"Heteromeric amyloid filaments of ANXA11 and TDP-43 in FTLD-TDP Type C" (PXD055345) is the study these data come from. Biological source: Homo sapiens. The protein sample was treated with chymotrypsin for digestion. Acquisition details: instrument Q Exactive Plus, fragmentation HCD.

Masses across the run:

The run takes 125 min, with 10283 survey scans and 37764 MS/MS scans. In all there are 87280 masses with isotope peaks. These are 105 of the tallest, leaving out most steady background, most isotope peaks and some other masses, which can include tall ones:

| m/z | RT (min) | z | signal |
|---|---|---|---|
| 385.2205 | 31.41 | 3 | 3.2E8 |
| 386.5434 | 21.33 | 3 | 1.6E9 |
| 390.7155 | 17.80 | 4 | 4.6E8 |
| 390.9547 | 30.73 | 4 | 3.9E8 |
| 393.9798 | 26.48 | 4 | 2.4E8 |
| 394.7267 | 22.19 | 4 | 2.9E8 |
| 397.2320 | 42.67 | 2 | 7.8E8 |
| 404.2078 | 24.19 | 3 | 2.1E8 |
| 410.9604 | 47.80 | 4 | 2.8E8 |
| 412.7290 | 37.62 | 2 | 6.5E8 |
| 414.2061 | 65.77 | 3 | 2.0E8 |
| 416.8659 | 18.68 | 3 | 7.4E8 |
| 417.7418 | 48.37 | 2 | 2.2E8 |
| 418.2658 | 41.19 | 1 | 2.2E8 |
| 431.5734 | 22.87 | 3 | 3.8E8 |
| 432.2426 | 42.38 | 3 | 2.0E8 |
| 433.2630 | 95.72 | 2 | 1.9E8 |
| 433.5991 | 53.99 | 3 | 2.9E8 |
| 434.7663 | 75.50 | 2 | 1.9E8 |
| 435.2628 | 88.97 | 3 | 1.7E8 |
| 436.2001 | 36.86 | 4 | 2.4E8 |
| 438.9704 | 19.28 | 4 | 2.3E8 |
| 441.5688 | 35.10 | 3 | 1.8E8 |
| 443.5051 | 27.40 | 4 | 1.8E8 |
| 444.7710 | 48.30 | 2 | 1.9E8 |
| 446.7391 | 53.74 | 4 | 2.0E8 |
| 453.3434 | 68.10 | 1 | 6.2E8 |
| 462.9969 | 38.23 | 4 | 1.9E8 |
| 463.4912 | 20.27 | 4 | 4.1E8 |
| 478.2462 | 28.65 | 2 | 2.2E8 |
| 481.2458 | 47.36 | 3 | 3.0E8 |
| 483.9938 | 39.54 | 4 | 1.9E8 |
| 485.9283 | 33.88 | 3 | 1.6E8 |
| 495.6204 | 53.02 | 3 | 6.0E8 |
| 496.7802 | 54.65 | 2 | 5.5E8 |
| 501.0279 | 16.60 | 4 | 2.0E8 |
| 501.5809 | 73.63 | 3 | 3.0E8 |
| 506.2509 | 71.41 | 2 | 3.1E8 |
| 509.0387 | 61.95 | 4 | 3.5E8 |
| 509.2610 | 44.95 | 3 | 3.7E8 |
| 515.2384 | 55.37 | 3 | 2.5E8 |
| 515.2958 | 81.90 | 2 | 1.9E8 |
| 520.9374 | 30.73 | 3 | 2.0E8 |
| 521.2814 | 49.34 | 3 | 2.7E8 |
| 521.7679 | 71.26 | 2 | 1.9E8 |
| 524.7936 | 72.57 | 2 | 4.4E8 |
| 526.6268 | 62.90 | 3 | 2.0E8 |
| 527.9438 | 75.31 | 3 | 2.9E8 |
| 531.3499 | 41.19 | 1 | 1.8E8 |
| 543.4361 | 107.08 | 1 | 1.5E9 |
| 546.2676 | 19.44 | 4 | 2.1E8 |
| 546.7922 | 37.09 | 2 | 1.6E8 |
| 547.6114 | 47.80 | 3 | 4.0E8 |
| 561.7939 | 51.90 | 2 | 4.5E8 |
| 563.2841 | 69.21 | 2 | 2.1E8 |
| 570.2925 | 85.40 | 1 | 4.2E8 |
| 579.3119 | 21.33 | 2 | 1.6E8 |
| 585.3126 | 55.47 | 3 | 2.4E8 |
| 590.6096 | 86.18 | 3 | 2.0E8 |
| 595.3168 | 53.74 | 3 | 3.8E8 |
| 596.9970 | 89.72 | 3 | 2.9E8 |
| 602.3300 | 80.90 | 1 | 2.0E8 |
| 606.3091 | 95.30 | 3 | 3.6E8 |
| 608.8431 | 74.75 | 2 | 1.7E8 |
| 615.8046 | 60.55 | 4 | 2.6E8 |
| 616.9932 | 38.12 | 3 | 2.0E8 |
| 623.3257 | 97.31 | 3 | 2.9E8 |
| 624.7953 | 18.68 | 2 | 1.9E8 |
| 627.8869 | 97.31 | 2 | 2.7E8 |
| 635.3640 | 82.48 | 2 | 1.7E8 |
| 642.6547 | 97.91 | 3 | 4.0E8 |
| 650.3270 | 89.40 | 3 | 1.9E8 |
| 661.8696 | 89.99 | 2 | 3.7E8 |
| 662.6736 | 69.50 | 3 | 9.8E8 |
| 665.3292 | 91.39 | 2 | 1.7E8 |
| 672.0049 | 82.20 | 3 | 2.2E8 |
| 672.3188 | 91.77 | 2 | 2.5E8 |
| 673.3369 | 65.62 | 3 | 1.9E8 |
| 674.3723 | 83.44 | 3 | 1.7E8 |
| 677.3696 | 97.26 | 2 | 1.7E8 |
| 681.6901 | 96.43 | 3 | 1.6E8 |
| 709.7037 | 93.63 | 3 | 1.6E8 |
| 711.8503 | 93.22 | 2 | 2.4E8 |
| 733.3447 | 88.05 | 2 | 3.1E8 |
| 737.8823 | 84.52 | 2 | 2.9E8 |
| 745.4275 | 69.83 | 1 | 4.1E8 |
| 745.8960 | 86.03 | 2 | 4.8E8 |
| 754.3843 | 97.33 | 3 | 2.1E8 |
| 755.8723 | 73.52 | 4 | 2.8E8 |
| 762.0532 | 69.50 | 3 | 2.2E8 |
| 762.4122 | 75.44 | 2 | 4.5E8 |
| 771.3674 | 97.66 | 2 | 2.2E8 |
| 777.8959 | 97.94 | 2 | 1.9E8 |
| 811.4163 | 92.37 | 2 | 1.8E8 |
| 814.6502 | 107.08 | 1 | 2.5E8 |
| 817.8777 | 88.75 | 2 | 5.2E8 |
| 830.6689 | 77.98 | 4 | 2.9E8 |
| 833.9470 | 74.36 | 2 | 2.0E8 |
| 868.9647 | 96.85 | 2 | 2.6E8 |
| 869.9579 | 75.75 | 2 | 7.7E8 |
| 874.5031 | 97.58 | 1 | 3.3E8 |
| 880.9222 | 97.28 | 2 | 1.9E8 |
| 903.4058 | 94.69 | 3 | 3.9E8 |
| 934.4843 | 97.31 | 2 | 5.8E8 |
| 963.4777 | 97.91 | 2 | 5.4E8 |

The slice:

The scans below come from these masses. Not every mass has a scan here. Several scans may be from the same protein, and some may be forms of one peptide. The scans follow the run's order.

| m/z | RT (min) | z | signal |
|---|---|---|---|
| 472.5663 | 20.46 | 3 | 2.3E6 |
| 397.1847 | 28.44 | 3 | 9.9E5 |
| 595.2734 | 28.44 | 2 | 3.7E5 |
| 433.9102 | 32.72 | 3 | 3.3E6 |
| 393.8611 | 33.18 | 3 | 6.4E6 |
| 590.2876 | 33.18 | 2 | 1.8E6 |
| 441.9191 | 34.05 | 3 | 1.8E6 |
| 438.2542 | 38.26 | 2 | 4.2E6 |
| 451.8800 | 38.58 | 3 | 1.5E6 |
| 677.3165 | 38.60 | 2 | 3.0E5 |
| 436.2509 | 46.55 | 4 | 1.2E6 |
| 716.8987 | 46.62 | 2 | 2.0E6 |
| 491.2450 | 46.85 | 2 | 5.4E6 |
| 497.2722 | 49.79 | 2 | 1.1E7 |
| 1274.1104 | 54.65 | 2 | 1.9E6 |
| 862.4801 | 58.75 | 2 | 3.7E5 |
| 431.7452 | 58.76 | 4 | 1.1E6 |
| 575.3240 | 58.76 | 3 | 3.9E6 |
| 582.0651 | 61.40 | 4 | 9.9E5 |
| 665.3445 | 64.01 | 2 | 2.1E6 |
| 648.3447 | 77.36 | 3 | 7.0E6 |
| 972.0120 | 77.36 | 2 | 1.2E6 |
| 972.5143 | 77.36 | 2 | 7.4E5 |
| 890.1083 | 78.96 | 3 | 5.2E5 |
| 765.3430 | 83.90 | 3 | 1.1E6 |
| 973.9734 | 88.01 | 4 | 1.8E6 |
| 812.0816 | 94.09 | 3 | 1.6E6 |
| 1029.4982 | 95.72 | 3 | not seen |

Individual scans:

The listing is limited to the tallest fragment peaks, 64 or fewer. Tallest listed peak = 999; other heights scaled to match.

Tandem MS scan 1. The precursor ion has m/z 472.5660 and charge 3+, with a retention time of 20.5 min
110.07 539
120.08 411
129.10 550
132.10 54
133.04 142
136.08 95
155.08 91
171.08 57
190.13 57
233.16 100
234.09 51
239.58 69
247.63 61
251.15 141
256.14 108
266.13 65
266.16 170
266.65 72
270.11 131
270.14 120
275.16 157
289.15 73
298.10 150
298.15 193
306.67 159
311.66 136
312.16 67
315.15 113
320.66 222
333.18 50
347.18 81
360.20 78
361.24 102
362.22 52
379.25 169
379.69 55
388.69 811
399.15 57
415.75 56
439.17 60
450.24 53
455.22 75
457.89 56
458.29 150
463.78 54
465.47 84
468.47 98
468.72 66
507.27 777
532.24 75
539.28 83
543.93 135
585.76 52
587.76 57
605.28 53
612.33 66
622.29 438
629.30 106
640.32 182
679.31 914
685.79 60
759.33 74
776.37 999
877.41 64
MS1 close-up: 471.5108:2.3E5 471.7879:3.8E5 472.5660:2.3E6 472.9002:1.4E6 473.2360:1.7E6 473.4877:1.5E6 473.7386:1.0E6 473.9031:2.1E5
Fragment annotation: y4 at 507.27, y5 +D at 622.29, y6 +G at 679.31, y7 +P at 776.37, y7++ at 388.69, y8 +T at 877.41, y10++ +HC(+57.02) at 587.76, b3 +KLH at 379.25, b3++ at 190.13, b4 +C(+57.02) at 539.28, b4++ at 270.14, b5 +T at 640.32, b5++ at 320.66, b8++ +PGD at 455.22, y7-NH3 at 759.33, y7-H2O++ at 379.69, b3-H2O at 361.24, b3-NH3 at 362.22, b5-H2O++ at 311.66, b5-NH3++ at 312.16, a5 at 612.33, PG internal at 155.08, LH internal at 251.15, PGD internal at 270.11, HC(+57.02) internal at 298.10, HC(+57.02)T internal at 399.15, immonium H at 110.07, immonium F at 120.08, immonium C(cam) at 133.04
Likeliest peptide: KLHC(+57.02)TPGDGQRF 99%

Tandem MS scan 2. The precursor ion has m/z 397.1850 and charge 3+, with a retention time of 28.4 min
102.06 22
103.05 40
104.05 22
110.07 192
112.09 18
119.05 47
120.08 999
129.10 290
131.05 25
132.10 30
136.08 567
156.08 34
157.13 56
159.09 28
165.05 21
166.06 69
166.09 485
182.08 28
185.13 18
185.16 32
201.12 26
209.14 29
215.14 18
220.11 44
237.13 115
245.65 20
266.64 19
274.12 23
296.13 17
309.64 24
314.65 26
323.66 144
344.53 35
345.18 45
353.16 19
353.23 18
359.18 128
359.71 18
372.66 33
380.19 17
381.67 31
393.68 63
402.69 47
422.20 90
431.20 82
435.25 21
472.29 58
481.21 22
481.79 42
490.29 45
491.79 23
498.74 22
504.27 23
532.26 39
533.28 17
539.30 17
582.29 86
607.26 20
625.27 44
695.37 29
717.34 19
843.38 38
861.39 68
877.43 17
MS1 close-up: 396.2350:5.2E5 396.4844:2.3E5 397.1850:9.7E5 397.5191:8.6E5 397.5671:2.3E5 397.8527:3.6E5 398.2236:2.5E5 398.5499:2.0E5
Fragment annotation: y1 +F at 166.09, b2 +VH at 237.13, b5 +SAH at 532.26, b5++ at 266.64, b6++ +N at 323.66, b7 +A at 717.34, b7++ at 359.18, b8++ +S at 402.69, b9 +G at 861.39, b9++ at 431.20, b6-H2O++ at 314.65, b8-H2O++ at 393.68, b9-H2O at 843.38, b9-H2O++ at 422.20, a2 at 209.14, HSA internal at 296.13, immonium H at 110.07, immonium F at 120.08, immonium Y at 136.08
Likeliest peptide: VHSAHNASGYF 99%

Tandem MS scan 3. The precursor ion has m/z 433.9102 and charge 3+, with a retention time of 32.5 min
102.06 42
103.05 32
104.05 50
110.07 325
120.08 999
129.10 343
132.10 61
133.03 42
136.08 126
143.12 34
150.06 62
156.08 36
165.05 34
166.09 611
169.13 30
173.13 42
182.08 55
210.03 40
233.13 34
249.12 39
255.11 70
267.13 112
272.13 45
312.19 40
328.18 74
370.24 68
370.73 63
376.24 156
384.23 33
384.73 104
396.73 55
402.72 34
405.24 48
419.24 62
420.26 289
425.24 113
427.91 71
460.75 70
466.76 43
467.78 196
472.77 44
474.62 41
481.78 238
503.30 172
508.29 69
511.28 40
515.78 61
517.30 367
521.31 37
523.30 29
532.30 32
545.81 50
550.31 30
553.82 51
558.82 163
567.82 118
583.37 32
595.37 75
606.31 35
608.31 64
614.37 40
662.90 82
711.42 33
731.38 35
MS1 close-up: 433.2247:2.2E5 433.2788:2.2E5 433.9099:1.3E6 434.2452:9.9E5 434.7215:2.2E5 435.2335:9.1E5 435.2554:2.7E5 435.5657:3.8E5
Fragment annotation: y1 +F at 166.09, y2 +T at 267.13, b6++ at 396.73, b7++ +G at 425.24, b8++ +L at 481.78, b9++ +A at 517.30, b10++ +T at 567.82, y2-H2O at 249.12, b8-H2O++ at 472.77, b9-H2O++ at 508.29, b10-H2O++ at 558.82, parent-H2O+++ at 427.91, immonium E at 102.06, immonium H at 110.07, immonium F at 120.08
Likeliest peptide: RIKQHEGLATF 99%

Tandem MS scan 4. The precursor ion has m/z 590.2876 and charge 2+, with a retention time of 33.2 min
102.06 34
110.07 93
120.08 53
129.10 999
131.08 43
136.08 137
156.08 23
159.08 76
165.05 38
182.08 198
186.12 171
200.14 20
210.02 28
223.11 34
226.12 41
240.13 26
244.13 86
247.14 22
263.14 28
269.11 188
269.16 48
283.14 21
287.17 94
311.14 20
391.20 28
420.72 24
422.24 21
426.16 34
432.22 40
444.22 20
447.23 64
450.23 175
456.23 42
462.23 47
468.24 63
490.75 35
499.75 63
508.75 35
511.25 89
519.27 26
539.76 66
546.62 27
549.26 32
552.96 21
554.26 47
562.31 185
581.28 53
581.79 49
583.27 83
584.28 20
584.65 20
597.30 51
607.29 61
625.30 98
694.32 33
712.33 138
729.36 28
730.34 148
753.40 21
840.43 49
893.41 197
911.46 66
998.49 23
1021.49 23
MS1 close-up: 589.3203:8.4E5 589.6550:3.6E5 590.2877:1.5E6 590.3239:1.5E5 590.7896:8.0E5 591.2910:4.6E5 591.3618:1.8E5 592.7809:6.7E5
Fragment annotation: y1 +Y at 182.08, y2 +S at 269.11, y4 +KA at 468.24, y5 +D at 583.27, y6 +F at 730.34, y7 +Y at 893.41, y8 +K at 1021.49, y8++ at 511.25, y9++ +G at 539.76, b2 +TG at 159.08, b3 +K at 287.17, b4 +Y at 450.23, b5 +F at 597.30, b6 +D at 712.33, b7 +K at 840.43, b7++ at 420.72, b8 +A at 911.46, b8++ at 456.23, b9 +S at 998.49, b9++ at 499.75, b3-H2O at 269.16, b4-H2O at 432.22, b6-H2O at 694.32, b8-H2O++ at 447.23, b9-H2O++ at 490.75, a2 at 131.08, a4 at 422.24, parent-H2O++ at 581.28, GK internal at 186.12, KA internal at 200.14, DK internal at 244.13, YF-CO internal at 283.14, YF internal at 311.14, FDK internal at 391.20, YFD internal at 426.16, FDKA internal at 462.23, KYFD internal at 554.26, immonium F at 120.08, immonium Y at 136.08
Likeliest peptide: TGKYFDKASY 99%

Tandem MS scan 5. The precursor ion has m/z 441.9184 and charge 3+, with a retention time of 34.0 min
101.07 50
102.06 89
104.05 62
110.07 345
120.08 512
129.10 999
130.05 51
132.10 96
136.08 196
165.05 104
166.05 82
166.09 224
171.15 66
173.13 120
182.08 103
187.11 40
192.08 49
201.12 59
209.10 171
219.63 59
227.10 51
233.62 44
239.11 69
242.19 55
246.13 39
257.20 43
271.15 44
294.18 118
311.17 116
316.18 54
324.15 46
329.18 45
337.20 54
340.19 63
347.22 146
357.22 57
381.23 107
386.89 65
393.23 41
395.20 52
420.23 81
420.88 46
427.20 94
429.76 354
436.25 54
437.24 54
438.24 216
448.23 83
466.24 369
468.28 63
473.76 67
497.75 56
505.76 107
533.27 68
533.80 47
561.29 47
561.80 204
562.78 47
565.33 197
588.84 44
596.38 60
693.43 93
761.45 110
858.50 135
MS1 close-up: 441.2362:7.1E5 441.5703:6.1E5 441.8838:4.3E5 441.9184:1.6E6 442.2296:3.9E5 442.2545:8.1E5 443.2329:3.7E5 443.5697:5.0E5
Fragment annotation: y1 +F at 166.09, y2 +K at 294.18, y6 at 761.45, y6++ at 381.23, y7 +P at 858.50, y7++ at 429.76, y9++ +AH at 533.80, b1 +(+42.01)-S at 130.05, b3 +KA at 329.18, b4 +H at 466.24, b4++ at 233.62, b7++ +PPE at 395.20, b3-H2O at 311.17, b4-H2O at 448.23, a1 at 102.06, a4 at 438.24, parent-NH3+++ at 436.25, PPE internal at 324.15, KAH internal at 337.20, PEL internal at 340.19, PPEL internal at 437.24, PELK internal at 468.28, PPELK internal at 565.33, PELKK internal at 596.38, PPELKK internal at 693.43, immonium H at 110.07, immonium F at 120.08
Likeliest peptide: (+42.01)-SKAHPPELKKF 99%

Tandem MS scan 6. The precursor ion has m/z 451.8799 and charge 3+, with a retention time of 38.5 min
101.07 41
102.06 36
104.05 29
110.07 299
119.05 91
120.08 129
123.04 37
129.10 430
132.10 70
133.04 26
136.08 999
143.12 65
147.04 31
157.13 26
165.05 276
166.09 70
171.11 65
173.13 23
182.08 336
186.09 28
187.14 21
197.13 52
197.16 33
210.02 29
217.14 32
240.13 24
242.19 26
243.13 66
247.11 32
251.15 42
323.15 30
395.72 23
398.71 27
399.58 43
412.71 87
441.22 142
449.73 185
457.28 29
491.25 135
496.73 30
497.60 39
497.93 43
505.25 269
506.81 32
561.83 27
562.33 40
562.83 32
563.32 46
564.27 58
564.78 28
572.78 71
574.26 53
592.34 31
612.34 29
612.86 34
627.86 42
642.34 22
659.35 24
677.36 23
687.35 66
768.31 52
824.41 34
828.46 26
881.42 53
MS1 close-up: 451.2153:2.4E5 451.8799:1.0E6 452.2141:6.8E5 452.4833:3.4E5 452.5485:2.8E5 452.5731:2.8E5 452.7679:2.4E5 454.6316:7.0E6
Fragment annotation: y1 +Y at 182.08, b2 +KI at 242.19, b5 +C(+57.02)GD at 574.26, b6 +I at 687.35, b7 +H at 824.41, b7++ at 412.71, b8++ +G at 441.22, b9++ +Q at 505.25, b9-NH3++ at 496.73, a6 at 659.35, GQ internal at 186.09, IH internal at 251.15, HGQ internal at 323.15, immonium Q at 101.07, immonium H at 110.07, immonium C(cam) at 133.04, immonium Y at 136.08
Likeliest peptide: KIC(+57.02)GDIHGQYY 99%

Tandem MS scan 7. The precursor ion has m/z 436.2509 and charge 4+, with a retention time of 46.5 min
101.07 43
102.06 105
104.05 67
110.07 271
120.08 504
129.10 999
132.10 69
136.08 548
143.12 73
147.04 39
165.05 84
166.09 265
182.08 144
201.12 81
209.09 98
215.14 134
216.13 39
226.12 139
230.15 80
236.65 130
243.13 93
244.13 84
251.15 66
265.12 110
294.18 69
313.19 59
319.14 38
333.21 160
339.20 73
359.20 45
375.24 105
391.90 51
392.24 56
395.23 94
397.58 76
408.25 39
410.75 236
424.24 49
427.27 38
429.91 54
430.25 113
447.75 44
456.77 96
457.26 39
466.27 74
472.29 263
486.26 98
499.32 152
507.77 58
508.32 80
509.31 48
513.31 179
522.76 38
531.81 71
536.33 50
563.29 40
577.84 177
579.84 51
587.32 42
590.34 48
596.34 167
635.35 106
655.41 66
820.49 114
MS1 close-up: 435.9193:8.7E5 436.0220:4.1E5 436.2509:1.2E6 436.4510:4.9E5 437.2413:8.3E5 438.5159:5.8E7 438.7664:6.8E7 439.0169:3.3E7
Fragment annotation: y1 +L at 132.10, y3 +SR at 375.24, y4 +P at 472.29, y4++ at 236.65, y5 +D at 587.32, b8++ at 456.77, b9++ +L at 513.31, b10++ +E at 577.84, b11++ +D at 635.35, immonium E at 102.06
Likeliest peptide: DVRKRSLGLEDPSRL via the M+1 peak 99%

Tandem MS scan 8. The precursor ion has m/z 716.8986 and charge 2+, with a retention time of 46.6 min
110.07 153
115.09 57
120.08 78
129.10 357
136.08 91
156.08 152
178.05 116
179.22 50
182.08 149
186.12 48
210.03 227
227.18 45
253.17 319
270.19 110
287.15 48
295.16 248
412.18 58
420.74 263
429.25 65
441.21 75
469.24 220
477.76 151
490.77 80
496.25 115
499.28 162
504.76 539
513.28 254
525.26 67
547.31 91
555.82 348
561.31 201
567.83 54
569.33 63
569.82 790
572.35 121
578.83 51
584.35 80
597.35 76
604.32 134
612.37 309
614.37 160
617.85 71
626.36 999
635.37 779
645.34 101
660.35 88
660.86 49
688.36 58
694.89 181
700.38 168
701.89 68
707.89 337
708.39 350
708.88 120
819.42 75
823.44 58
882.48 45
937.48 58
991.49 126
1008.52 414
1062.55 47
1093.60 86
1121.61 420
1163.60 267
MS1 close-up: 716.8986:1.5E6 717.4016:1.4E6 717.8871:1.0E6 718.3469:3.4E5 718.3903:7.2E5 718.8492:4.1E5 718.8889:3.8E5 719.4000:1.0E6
Fragment annotation: y1 +Y at 182.08, y2 +I at 295.16, y7 at 819.42, y9 +SR at 1062.55, y10 +T at 1163.60, y11++ +R at 660.35, b2 +IR at 270.19, b5 +TSR at 614.37, b7++ +PE at 420.74, b8++ +N at 477.76, b9++ +A at 513.28, b10++ +I at 569.82, b11++ +I at 626.36, b2-NH3 at 253.17, b5-NH3 at 597.35, b7-NH3 at 823.44, b8-NH3 at 937.48, b8-NH3++ at 469.24, b9-NH3 at 1008.52, b9-NH3++ at 504.76, b10-NH3 at 1121.61, b10-NH3++ at 561.31, b11-NH3++ at 617.85, parent-H2O++ at 707.89, parent-NH3++ at 708.39, II internal at 227.18, PENA internal at 412.18, PENAI internal at 525.26, immonium Y at 136.08
Likeliest peptide: IRTSRPENAIIY 99%

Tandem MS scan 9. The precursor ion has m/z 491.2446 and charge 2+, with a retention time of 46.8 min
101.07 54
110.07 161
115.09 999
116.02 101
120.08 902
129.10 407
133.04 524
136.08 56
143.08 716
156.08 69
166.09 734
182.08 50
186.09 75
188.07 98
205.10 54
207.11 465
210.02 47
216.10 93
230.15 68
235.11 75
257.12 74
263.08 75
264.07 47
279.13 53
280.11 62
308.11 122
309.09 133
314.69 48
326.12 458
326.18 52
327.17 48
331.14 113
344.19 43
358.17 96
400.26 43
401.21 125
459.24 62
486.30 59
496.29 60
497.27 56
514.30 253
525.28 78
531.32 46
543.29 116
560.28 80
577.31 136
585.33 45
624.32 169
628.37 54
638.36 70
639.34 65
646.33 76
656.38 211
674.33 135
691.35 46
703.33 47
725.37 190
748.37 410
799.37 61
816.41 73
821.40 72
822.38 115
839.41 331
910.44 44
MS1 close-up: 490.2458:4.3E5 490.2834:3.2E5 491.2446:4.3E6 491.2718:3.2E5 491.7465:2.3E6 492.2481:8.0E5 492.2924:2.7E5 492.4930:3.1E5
Fragment annotation: y1 +F at 166.09, y2 +C(+57.02) at 326.12, y5 +KGI at 624.32, y6 +T at 725.37, y7 +N at 839.41, y8 +A at 910.44, b2 +AA at 143.08, b3 +N at 257.12, b4 +T at 358.17, b6 +KG at 543.29, b7 +I at 656.38, b8 +C(+57.02) at 816.41, y2-H2O at 308.11, y7-H2O at 821.40, y7-NH3 at 822.38, b6-H2O at 525.28, b7-H2O at 638.36, b7-NH3 at 639.34, b8-NH3 at 799.37, a2 at 115.09, a7 at 628.37, AN internal at 186.09, NT internal at 216.10, TK internal at 230.15, NTK-H2O internal at 326.18, GIC(+57.02) internal at 331.14, NTK internal at 344.19, TKGI internal at 400.26, NTKG internal at 401.21, KGIC(+57.02) internal at 459.24, immonium F at 120.08, immonium C(cam) at 133.04
Likeliest peptide: AANTKGIC(+57.02)F 99%

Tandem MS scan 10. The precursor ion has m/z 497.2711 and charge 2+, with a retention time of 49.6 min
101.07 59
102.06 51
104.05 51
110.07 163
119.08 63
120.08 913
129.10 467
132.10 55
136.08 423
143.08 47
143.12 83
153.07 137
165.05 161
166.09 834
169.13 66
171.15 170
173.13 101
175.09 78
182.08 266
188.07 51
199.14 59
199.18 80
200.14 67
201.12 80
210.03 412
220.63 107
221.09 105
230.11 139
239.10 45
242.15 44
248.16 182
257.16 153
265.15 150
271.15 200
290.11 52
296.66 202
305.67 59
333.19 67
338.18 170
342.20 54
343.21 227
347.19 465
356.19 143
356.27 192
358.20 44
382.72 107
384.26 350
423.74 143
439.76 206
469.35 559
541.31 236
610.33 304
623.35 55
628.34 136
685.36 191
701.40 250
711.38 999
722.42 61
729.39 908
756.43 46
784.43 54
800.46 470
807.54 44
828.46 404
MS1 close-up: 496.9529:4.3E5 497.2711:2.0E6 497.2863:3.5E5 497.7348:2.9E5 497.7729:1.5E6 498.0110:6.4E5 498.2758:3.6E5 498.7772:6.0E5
Fragment annotation: y1 +F at 166.09, y2 +V at 265.15, b3 +RSV at 343.21, b4++ +P at 220.63, b5 +T at 541.31, b5++ at 271.15, b6 +S at 628.34, b7 +T at 729.39, b8 +V at 828.46, b6-H2O at 610.33, b6-H2O++ at 305.67, b7-H2O at 711.38, b7-H2O++ at 356.19, a7 at 701.40, a8 at 800.46, TV-CO internal at 173.13, TV internal at 201.12, immonium F at 120.08
Likeliest peptide: RSVPTSTVF 99%

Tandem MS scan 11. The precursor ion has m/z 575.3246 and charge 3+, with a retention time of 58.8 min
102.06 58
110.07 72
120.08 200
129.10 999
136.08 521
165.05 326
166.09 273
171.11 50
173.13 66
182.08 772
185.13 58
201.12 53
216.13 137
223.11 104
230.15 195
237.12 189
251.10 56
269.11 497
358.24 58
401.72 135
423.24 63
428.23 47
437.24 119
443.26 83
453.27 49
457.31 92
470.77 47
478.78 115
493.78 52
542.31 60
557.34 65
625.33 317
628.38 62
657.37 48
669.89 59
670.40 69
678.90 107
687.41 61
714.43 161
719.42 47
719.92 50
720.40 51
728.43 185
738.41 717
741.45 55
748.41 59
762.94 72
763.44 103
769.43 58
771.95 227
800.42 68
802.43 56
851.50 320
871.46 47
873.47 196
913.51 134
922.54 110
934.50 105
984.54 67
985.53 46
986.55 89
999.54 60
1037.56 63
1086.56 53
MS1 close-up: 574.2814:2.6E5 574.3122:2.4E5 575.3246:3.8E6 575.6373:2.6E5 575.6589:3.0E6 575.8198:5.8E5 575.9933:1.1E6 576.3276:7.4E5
Fragment annotation: y1 +Y at 182.08, y2 +S at 269.11, y5 +RTV at 625.33, y6 +I at 738.41, y7 +L at 851.50, y8 +A at 922.54, y9 +D at 1037.56, b2 +TK at 230.15, b3 +K at 358.24, b4 +V at 457.31, b6 +TE at 687.41, b7 +D at 802.43, b7++ at 401.72, b8 +A at 873.47, b8++ at 437.24, b9 +L at 986.55, b9++ at 493.78, b11++ +IR at 628.38, b12++ +T at 678.90, b13++ +V at 728.43, b14++ +S at 771.95, y2-H2O at 251.10, y6-H2O at 720.40, b3-NH3++ at 171.11, b8-H2O++ at 428.23, b12-H2O++ at 669.89, b13-H2O++ at 719.42, b13-NH3++ at 719.92, b14-H2O++ at 762.94, b14-NH3++ at 763.44, VT-CO internal at 173.13, AL internal at 185.13, VT internal at 201.12, immonium E at 102.06, immonium Y at 136.08
Likeliest peptide: TKKVTEDALIRTVSY 99%

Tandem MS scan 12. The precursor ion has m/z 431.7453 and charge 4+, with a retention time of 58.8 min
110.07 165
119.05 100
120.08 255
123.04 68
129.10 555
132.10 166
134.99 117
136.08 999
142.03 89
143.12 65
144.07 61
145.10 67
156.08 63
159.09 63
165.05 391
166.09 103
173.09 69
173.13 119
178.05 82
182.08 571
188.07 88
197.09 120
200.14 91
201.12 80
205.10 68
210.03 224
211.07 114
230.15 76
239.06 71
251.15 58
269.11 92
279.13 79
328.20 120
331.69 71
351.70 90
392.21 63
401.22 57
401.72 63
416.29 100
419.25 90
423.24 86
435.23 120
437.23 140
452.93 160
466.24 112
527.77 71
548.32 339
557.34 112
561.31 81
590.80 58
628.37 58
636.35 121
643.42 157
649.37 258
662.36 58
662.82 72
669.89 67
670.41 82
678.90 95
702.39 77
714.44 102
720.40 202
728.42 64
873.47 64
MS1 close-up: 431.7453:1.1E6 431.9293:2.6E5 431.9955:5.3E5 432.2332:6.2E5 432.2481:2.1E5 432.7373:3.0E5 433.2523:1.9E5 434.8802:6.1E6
Same neutral mass as scan 11, at another charge and at about the same time. Shared peaks include scan 11's b7++, b8, b8++, b11++, b12++, b13++, y1 and y2.
Fragment annotation: y1 +Y at 182.08, y2 +S at 269.11, b2 +TK at 230.15, b7++ at 401.72, b8 +A at 873.47, b8++ at 437.23, b11++ +LIR at 628.37, b11+++ at 419.25, b12++ +T at 678.90, b12+++ at 452.93, b13++ +V at 728.42, y6-H2O at 720.40, b12-H2O++ at 669.89, immonium Y at 136.08
Likeliest peptide: TKKVTEDALIRTVSY 98%

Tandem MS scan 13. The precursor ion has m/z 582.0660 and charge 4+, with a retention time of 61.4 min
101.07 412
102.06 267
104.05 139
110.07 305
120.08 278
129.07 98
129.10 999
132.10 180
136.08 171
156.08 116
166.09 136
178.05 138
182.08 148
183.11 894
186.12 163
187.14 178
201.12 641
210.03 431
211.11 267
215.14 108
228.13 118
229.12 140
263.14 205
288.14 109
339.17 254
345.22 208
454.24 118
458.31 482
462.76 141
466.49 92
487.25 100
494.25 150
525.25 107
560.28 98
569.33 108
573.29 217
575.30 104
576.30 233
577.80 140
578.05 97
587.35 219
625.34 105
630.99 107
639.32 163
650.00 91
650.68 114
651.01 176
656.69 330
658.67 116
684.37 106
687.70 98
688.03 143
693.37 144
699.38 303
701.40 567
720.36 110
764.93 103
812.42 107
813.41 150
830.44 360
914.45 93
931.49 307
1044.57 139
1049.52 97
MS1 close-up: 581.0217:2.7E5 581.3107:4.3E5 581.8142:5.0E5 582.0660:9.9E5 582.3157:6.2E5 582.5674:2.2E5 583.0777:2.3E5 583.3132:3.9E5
Fragment annotation: y1 +L at 132.10, y3 +RG at 345.22, y4 +I at 458.31, y5 +E at 587.35, y6 +N at 701.40, y7 +E at 830.44, y8 +T at 931.49, y9 +L at 1044.57, y12++ +NVQ at 693.37, y18+++ at 656.69, y19+++ +Q at 699.38, b2 +EV at 229.12, y6-NH3 at 684.37, y7-NH3 at 813.41, y8-NH3 at 914.45, b2-H2O at 211.11, b3-H2O at 339.17, b6-H2O at 639.32, a1 at 102.06, a2 at 201.12, GK internal at 186.12, LT-CO internal at 187.14, LT internal at 215.14, VQ internal at 228.13, immonium Q at 101.07
Likeliest peptide: EVQGSRPGKNVQLTENEIRGL via the M+1 peak 98%

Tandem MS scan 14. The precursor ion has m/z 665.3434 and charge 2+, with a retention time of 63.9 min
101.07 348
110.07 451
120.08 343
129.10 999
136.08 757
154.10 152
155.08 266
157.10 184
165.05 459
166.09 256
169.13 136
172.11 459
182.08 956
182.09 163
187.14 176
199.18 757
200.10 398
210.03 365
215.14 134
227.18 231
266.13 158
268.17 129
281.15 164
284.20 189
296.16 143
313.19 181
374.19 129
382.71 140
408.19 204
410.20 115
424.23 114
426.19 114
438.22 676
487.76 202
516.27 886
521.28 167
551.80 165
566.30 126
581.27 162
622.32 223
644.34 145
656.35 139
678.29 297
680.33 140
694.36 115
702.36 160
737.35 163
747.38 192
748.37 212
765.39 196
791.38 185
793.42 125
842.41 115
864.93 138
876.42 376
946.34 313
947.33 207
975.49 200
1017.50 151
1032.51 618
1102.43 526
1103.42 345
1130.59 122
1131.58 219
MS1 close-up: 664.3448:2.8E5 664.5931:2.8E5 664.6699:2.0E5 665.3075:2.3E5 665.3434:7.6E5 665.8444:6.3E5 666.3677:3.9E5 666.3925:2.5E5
Fragment annotation: y1 +Y at 182.08, y2 +V at 281.15, y6 at 702.36, y9 +DSI at 1017.50, y10 +I at 1130.59, b2 +QA at 200.10, b3 +I at 313.19, b7 at 765.39, b2-H2O at 182.09, b3-NH3 at 296.16, b4-H2O at 410.20, b7-H2O at 747.38, b7-NH3 at 748.37, b7-H2O++ at 374.19, b8-NH3 at 876.42, b8-H2O++ at 438.22, b9-NH3 at 975.49, b9-H2O++ at 487.76, b10-NH3 at 1032.51, b10-H2O++ at 516.27, b11-NH3 at 1131.58, a1 at 101.07, a2 at 172.11, VG-CO internal at 129.10, VG internal at 157.10, HQ internal at 266.13, immonium H at 110.07, immonium Y at 136.08
Likeliest peptide: QAIDSIHQVGVY 99%

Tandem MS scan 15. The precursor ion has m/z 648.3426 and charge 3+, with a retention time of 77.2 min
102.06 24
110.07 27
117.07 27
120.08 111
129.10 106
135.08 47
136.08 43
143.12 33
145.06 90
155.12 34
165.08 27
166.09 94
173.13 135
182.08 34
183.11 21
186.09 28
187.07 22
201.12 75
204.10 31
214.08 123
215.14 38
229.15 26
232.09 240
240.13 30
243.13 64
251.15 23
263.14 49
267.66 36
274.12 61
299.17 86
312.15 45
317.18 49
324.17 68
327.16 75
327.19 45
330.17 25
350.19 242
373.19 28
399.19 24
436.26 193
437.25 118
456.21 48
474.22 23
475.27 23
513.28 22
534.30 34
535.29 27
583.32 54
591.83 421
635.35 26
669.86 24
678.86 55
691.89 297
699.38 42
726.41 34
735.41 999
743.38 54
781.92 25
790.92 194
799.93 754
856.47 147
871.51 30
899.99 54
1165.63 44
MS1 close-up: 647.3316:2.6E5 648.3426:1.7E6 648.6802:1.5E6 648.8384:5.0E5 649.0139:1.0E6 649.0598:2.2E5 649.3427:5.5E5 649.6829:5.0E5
Fragment annotation: y7 at 871.51, y7++ at 436.26, y10++ +PVD at 591.83, y12++ +SI at 691.89, y13++ +S at 735.41, y14++ +E at 799.93, y15++ +L at 856.47, y16++ +S at 899.99, b2 +SG at 145.06, b3 +S at 232.09, b5 +LE at 474.22, y2-H2O at 243.13, y9-H2O++ at 534.30, y10-NH3 at 1165.63, y10-NH3++ at 583.32, y13-H2O++ at 726.41, y14-H2O++ at 790.92, b3-H2O at 214.08, b5-H2O at 456.21, a2 at 117.07, a3 at 204.10, SL-CO internal at 173.13, SL-H2O internal at 183.11, SL internal at 201.12, PVD internal at 312.15, SLE internal at 330.17, immonium E at 102.06
Likeliest peptide: SGSLESSIPVDVARQREL 90%

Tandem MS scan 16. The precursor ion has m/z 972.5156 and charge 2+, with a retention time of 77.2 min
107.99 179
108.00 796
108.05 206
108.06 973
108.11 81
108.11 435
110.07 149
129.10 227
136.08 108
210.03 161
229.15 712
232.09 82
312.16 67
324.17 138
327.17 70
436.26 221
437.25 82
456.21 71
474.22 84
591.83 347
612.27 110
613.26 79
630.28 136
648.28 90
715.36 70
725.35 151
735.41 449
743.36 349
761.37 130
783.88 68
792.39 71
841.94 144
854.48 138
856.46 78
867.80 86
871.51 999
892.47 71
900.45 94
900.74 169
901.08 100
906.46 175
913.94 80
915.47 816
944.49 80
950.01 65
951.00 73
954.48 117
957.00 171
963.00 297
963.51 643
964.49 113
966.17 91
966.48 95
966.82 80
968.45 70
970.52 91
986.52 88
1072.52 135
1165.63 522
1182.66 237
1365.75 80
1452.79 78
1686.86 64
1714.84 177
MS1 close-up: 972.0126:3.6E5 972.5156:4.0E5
Fragment annotation: y7 at 871.51, y10 +PVD at 1182.66, y10++ at 591.83, y13++ +SSI at 735.41, b3 +SGS at 232.09, b5 +LE at 474.22, b7 +SS at 648.28, b8 +I at 761.37, b11 +PVD at 1072.52, b16++ at 841.94, b17++ +E at 906.46, y7-NH3 at 854.48, y10-NH3 at 1165.63, y12-NH3 at 1365.75, y13-NH3 at 1452.79, b4-H2O at 327.17, b5-H2O at 456.21, b7-H2O at 630.28, b8-H2O at 743.36, parent-H2O++ at 963.00, parent-NH3++ at 963.51, PVD internal at 312.16
Likeliest peptide: SGSLESSIPVDVARQREL via the M+1 peak 90%

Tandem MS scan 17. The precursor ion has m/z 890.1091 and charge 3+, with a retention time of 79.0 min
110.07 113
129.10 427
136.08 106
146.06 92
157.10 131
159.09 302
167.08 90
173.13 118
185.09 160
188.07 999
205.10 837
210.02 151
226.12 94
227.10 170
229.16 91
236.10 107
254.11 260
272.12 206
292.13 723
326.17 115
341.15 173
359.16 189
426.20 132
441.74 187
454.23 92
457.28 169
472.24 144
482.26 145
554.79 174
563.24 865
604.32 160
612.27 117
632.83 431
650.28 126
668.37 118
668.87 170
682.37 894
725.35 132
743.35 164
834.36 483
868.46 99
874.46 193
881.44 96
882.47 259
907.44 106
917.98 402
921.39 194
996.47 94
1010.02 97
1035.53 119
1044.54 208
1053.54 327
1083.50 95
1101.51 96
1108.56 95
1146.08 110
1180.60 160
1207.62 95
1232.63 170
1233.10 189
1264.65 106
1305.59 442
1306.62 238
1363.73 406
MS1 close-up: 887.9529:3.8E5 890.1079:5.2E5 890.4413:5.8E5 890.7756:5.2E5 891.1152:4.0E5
Fragment annotation: y1 +W at 205.10, y2 +S at 292.13, y5 +PSS at 563.24, y6 +S at 650.28, y8 +PS at 834.36, y9 +S at 921.39, y13 at 1305.59, b4 at 457.28, b9 at 882.47, b9++ at 441.74, b11 +PE at 1108.56, b11++ at 554.79, b12 +V at 1207.62, b12++ at 604.32, b13 +G at 1264.65, b13++ at 632.83, b14 +V at 1363.73, b14++ at 682.37, b18++ at 874.46, b19++ +S at 917.98, b21++ +PS at 1010.02, b22++ +S at 1053.54, b26++ at 1232.63, b22-H2O++ at 1044.54, b25-NH3++ at 1180.60, VG-CO internal at 129.10, VG internal at 157.10, PS-H2O internal at 167.08, PS internal at 185.09, PGA internal at 226.12, EP internal at 227.10, AAE-H2O internal at 254.11, AAE internal at 272.12, PEV internal at 326.17, SPSS internal at 359.16, PGAAE internal at 426.20, PSSLS internal at 472.24, PEVGV internal at 482.26, immonium W at 159.09
Likeliest peptide: KEAKPGAAEPEVGVPSSLSPSSPSSSW 90%

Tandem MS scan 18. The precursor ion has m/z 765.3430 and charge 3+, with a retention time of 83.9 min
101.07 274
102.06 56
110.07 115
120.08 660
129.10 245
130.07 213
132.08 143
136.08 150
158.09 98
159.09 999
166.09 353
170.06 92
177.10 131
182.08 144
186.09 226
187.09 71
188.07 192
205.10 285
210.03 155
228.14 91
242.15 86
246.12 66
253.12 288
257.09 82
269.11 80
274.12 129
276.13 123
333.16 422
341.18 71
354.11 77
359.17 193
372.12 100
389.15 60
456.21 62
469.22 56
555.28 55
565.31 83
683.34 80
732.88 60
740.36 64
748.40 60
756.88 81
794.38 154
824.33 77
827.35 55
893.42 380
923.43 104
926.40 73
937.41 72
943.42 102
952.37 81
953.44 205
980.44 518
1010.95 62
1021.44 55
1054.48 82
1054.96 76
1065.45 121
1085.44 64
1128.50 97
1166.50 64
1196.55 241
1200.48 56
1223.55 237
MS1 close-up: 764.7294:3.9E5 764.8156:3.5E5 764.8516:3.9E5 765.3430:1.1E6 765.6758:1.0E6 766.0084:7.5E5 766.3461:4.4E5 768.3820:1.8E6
Fragment annotation: y1 +F at 166.09, y2 +S at 253.12, y5 +RGV at 565.31, y7 +ND at 794.38, y8 +E at 923.43, y9 +G at 980.44, y11 +GW at 1223.55, y17++ at 953.44, y18++ +D at 1010.95, y19++ +S at 1054.48, b2 +WS at 274.12, b3 +D at 389.15, b8 at 943.42, b10 +QG at 1128.50, b18++ at 1021.44, b8-NH3 at 926.40, a2 at 246.12, QG-CO internal at 158.09, QG internal at 186.09, VQ internal at 228.14, PDK internal at 341.18, DPDK internal at 456.21, PDKDV internal at 555.28, PDKDVQ internal at 683.34, immonium Q at 101.07, immonium E at 102.06, immonium F at 120.08, immonium W at 159.09
Likeliest peptide: WSDPDKDVQGWGENDRGVSF 99%

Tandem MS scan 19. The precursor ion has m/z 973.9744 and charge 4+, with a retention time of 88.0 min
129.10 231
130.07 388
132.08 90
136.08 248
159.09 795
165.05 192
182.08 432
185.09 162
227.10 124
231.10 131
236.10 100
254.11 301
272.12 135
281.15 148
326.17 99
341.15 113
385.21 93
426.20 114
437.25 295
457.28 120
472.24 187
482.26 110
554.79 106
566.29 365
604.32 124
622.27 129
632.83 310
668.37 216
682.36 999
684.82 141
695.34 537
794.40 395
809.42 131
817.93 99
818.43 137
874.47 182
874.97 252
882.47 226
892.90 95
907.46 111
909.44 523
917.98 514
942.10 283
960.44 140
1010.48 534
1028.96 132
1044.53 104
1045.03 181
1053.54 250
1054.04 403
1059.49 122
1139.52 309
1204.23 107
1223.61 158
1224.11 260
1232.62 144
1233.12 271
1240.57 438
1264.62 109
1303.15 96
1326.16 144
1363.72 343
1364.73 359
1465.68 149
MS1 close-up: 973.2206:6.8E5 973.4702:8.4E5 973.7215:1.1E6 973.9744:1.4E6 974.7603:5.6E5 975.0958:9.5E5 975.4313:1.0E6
Fragment annotation: y1 +Y at 182.08, y2 +V at 281.15, y3 +R at 437.25, y4 +E at 566.29, y5 +E at 695.34, y6 +V at 794.40, y7 +D at 909.44, y8 +T at 1010.48, y9 +E at 1139.52, y10 +T at 1240.57, y15++ at 892.90, b4 at 457.28, b9 at 882.47, b11++ +PE at 554.79, b12++ +V at 604.32, b13++ +G at 632.83, b14 +V at 1363.72, b14++ at 682.36, b17++ +PSS at 817.93, b18++ +L at 874.47, b19++ +S at 917.98, b22++ +PSS at 1053.54, b26++ at 1232.62, b17-NH3++ at 809.42, b22-H2O++ at 1044.53, b22-NH3++ at 1045.03, b26-H2O++ at 1223.61, b26-NH3++ at 1224.11, PS internal at 185.09, EP internal at 227.10, TE internal at 231.10, AAE-H2O internal at 254.11, AAE internal at 272.12, PEV internal at 326.17, EVGV internal at 385.21, PGAAE internal at 426.20, PSSLS internal at 472.24, PEVGV internal at 482.26, immonium Y at 136.08, immonium W at 159.09, b17++ isotope at 818.43, b18++ isotope at 874.97, b22++ isotope at 1054.04, b26++ isotope at 1233.12, b14 isotope at 1364.73
Likeliest peptide: KEAKPGAAEPEVGVPSSLSPSSPSSSWTETDVEERVY via the M+3 peak 99%

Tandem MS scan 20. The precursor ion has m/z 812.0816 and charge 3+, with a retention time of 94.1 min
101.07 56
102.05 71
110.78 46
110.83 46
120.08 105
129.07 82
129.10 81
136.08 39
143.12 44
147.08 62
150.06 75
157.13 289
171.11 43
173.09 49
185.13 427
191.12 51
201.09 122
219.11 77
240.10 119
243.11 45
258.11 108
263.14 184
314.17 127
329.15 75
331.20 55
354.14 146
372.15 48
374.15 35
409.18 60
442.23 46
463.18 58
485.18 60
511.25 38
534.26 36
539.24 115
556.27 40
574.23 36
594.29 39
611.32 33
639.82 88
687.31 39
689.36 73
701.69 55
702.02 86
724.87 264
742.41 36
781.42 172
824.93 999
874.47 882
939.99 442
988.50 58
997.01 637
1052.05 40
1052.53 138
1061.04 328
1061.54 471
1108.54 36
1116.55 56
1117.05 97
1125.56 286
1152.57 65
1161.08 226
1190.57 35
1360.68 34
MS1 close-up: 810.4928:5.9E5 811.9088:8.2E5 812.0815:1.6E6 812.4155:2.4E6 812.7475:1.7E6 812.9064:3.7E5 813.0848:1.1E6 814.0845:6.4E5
Fragment annotation: y2 +PF at 263.14, y10++ at 611.32, y11++ +G at 639.82, y12++ +V at 689.36, y13++ +A at 724.87, y14++ +I at 781.42, y15++ +S at 824.93, y16++ +V at 874.47, y17++ +M at 939.99, y18++ +N at 997.01, y19++ +Q at 1061.04, y20++ +E at 1125.56, y21++ +A at 1161.08, b2 +IA at 185.13, b3 +E at 314.17, b4 +Q at 442.23, b5 +N at 556.27, b6 +M at 687.31, y12-NH3 at 1360.68, y18-NH3++ at 988.50, y19-NH3++ at 1052.53, y20-H2O++ at 1116.55, y20-NH3++ at 1117.05, y21-NH3++ at 1152.57, b5-NH3 at 539.24, a2 at 157.13, AV-CO internal at 143.12, AV internal at 171.11, AT internal at 173.09, AE internal at 201.09, EQ-H2O internal at 240.10, QN internal at 243.11, EQ internal at 258.11, AEQ internal at 329.15, EQN-H2O internal at 354.14, EQN internal at 372.15, QNM internal at 374.15, immonium Q at 101.07, immonium E at 102.05, immonium F at 120.08, y19++ isotope at 1061.54
Likeliest peptide: IAEQNMVSIAVGC(+57.02)ATRNRTVPF 99%

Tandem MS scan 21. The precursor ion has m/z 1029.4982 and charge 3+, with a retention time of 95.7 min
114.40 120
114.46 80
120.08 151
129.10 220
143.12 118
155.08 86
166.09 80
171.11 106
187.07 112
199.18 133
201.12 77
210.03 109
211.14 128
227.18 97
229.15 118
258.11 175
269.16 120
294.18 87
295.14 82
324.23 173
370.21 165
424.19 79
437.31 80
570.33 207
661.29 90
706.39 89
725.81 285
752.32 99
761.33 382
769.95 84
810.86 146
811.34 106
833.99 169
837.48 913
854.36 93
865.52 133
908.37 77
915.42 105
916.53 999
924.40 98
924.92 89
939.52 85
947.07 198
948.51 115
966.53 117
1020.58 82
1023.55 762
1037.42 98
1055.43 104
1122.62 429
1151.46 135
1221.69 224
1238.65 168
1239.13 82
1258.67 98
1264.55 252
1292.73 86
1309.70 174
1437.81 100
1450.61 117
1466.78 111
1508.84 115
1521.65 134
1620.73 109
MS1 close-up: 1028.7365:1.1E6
Fragment annotation: y2 +HL at 269.16, y3 +T at 370.21, y5 +TV at 570.33, y8 +PGI at 837.48, y9 +E at 966.53, y10 +G at 1023.55, y11 +V at 1122.62, y12 +V at 1221.69, y13 +A at 1292.73, y15 +SS at 1466.78, b2 +TV at 201.12, b7 at 908.37, b8 +E at 1037.42, b10 +GG at 1151.46, b11 +I at 1264.55, b12++ +G at 661.29, b13 +E at 1450.61, b13++ at 725.81, b14 +A at 1521.65, b14++ at 761.33, b15 +V at 1620.73, b15++ at 810.86, y9-H2O at 948.51, b14-H2O++ at 752.32, GI-CO internal at 143.12, PG internal at 155.08, GI internal at 171.11, EG internal at 187.07, GEA internal at 258.11
Likeliest peptide: TVEDHYYEGGIGEAVSSAVVGEPGITVTHL 90%

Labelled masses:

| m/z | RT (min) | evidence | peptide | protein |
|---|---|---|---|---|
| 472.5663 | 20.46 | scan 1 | KLHC(+57.02)TPGDGQRF | PDE12 |
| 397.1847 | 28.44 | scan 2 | VHSAHNASGYF | DIP2C |
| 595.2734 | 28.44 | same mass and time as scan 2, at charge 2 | VHSAHNASGYF | DIP2C |
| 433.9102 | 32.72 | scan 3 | RIKQHEGLATF | PDE12 |
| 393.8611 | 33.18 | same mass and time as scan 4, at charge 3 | TGKYFDKASY | TKT |
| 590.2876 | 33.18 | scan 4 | TGKYFDKASY | TKT |
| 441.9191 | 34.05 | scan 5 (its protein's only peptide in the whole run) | (+42.01)-SKAHPPELKKF | SNRPGP15 (or a close relative) (rests on one peptide) |
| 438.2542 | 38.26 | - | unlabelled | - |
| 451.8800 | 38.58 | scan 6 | KIC(+57.02)GDIHGQYY | PPP1CA (or a close relative) |
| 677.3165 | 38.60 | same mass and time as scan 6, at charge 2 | KIC(+57.02)GDIHGQYY | PPP1CA (or a close relative) |
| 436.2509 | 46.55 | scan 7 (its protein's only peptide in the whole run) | DVRKRSLGLEDPSRL via the M+1 peak | DCAF6 (rests on one peptide) |
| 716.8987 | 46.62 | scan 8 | IRTSRPENAIIY | TKT |
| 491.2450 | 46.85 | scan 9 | AANTKGIC(+57.02)F | TKT |
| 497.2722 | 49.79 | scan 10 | RSVPTSTVF | TKT |
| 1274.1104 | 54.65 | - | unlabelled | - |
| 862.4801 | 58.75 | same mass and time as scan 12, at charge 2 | TKKVTEDALIRTVSY | PDE12 |
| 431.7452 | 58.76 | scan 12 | TKKVTEDALIRTVSY | PDE12 |
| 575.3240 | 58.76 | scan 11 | TKKVTEDALIRTVSY | PDE12 |
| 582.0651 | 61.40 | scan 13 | EVQGSRPGKNVQLTENEIRGL via the M+1 peak | PPP1CA |
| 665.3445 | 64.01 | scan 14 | QAIDSIHQVGVY | DIP2C (or a close relative) |
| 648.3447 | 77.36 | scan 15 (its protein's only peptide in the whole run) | SGSLESSIPVDVARQREL | TBC1D10B (rests on one peptide) |
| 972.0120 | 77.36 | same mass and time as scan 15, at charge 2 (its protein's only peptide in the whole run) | SGSLESSIPVDVARQREL | TBC1D10B (rests on one peptide) |
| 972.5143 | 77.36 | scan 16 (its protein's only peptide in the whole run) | SGSLESSIPVDVARQREL via the M+1 peak | TBC1D10B (rests on one peptide) |
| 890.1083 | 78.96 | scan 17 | KEAKPGAAEPEVGVPSSLSPSSPSSSW | PDE12 |
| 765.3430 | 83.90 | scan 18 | WSDPDKDVQGWGENDRGVSF | PPP1CA (or a close relative) |
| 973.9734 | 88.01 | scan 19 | KEAKPGAAEPEVGVPSSLSPSSPSSSWTETDVEERVY via the M+3 peak | PDE12 |
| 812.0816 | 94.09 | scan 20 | IAEQNMVSIAVGC(+57.02)ATRNRTVPF | TKT |
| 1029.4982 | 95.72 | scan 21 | TVEDHYYEGGIGEAVSSAVVGEPGITVTHL | TKT |

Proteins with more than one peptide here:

- Scans 1, 3, 11, 12, 17 and 19: 5 peptides of 2',5'-phosphodiesterase 12 (PDE12, Q6L8Q7). These scans cover residues 199-235, 247-258, 286-300 and 375-385 of its 609 residues.
- Scans 2 and 14: 2 peptides of Disco-interacting protein 2 homolog C (DIP2C, Q9Y2E4). These scans cover residues 864-875 and 1376-1386 of its 1556 residues. 1 of the peptides could also come from a close relative.
- Scans 4, 8, 9, 10, 20 and 21: 6 peptides of Transketolase (TKT, P29401). These scans cover residues 138-147, 364-385, 438-446, 461-481 and 558-587 of its 623 residues.
- Scans 6, 13 and 18: 3 peptides of Serine/threonine-protein phosphatase PP1-alpha catalytic subunit (PPP1CA, P62136). These scans cover residues 18-38, 60-70 and 206-225 of its 330 residues. 2 of the peptides could also come from a close relative.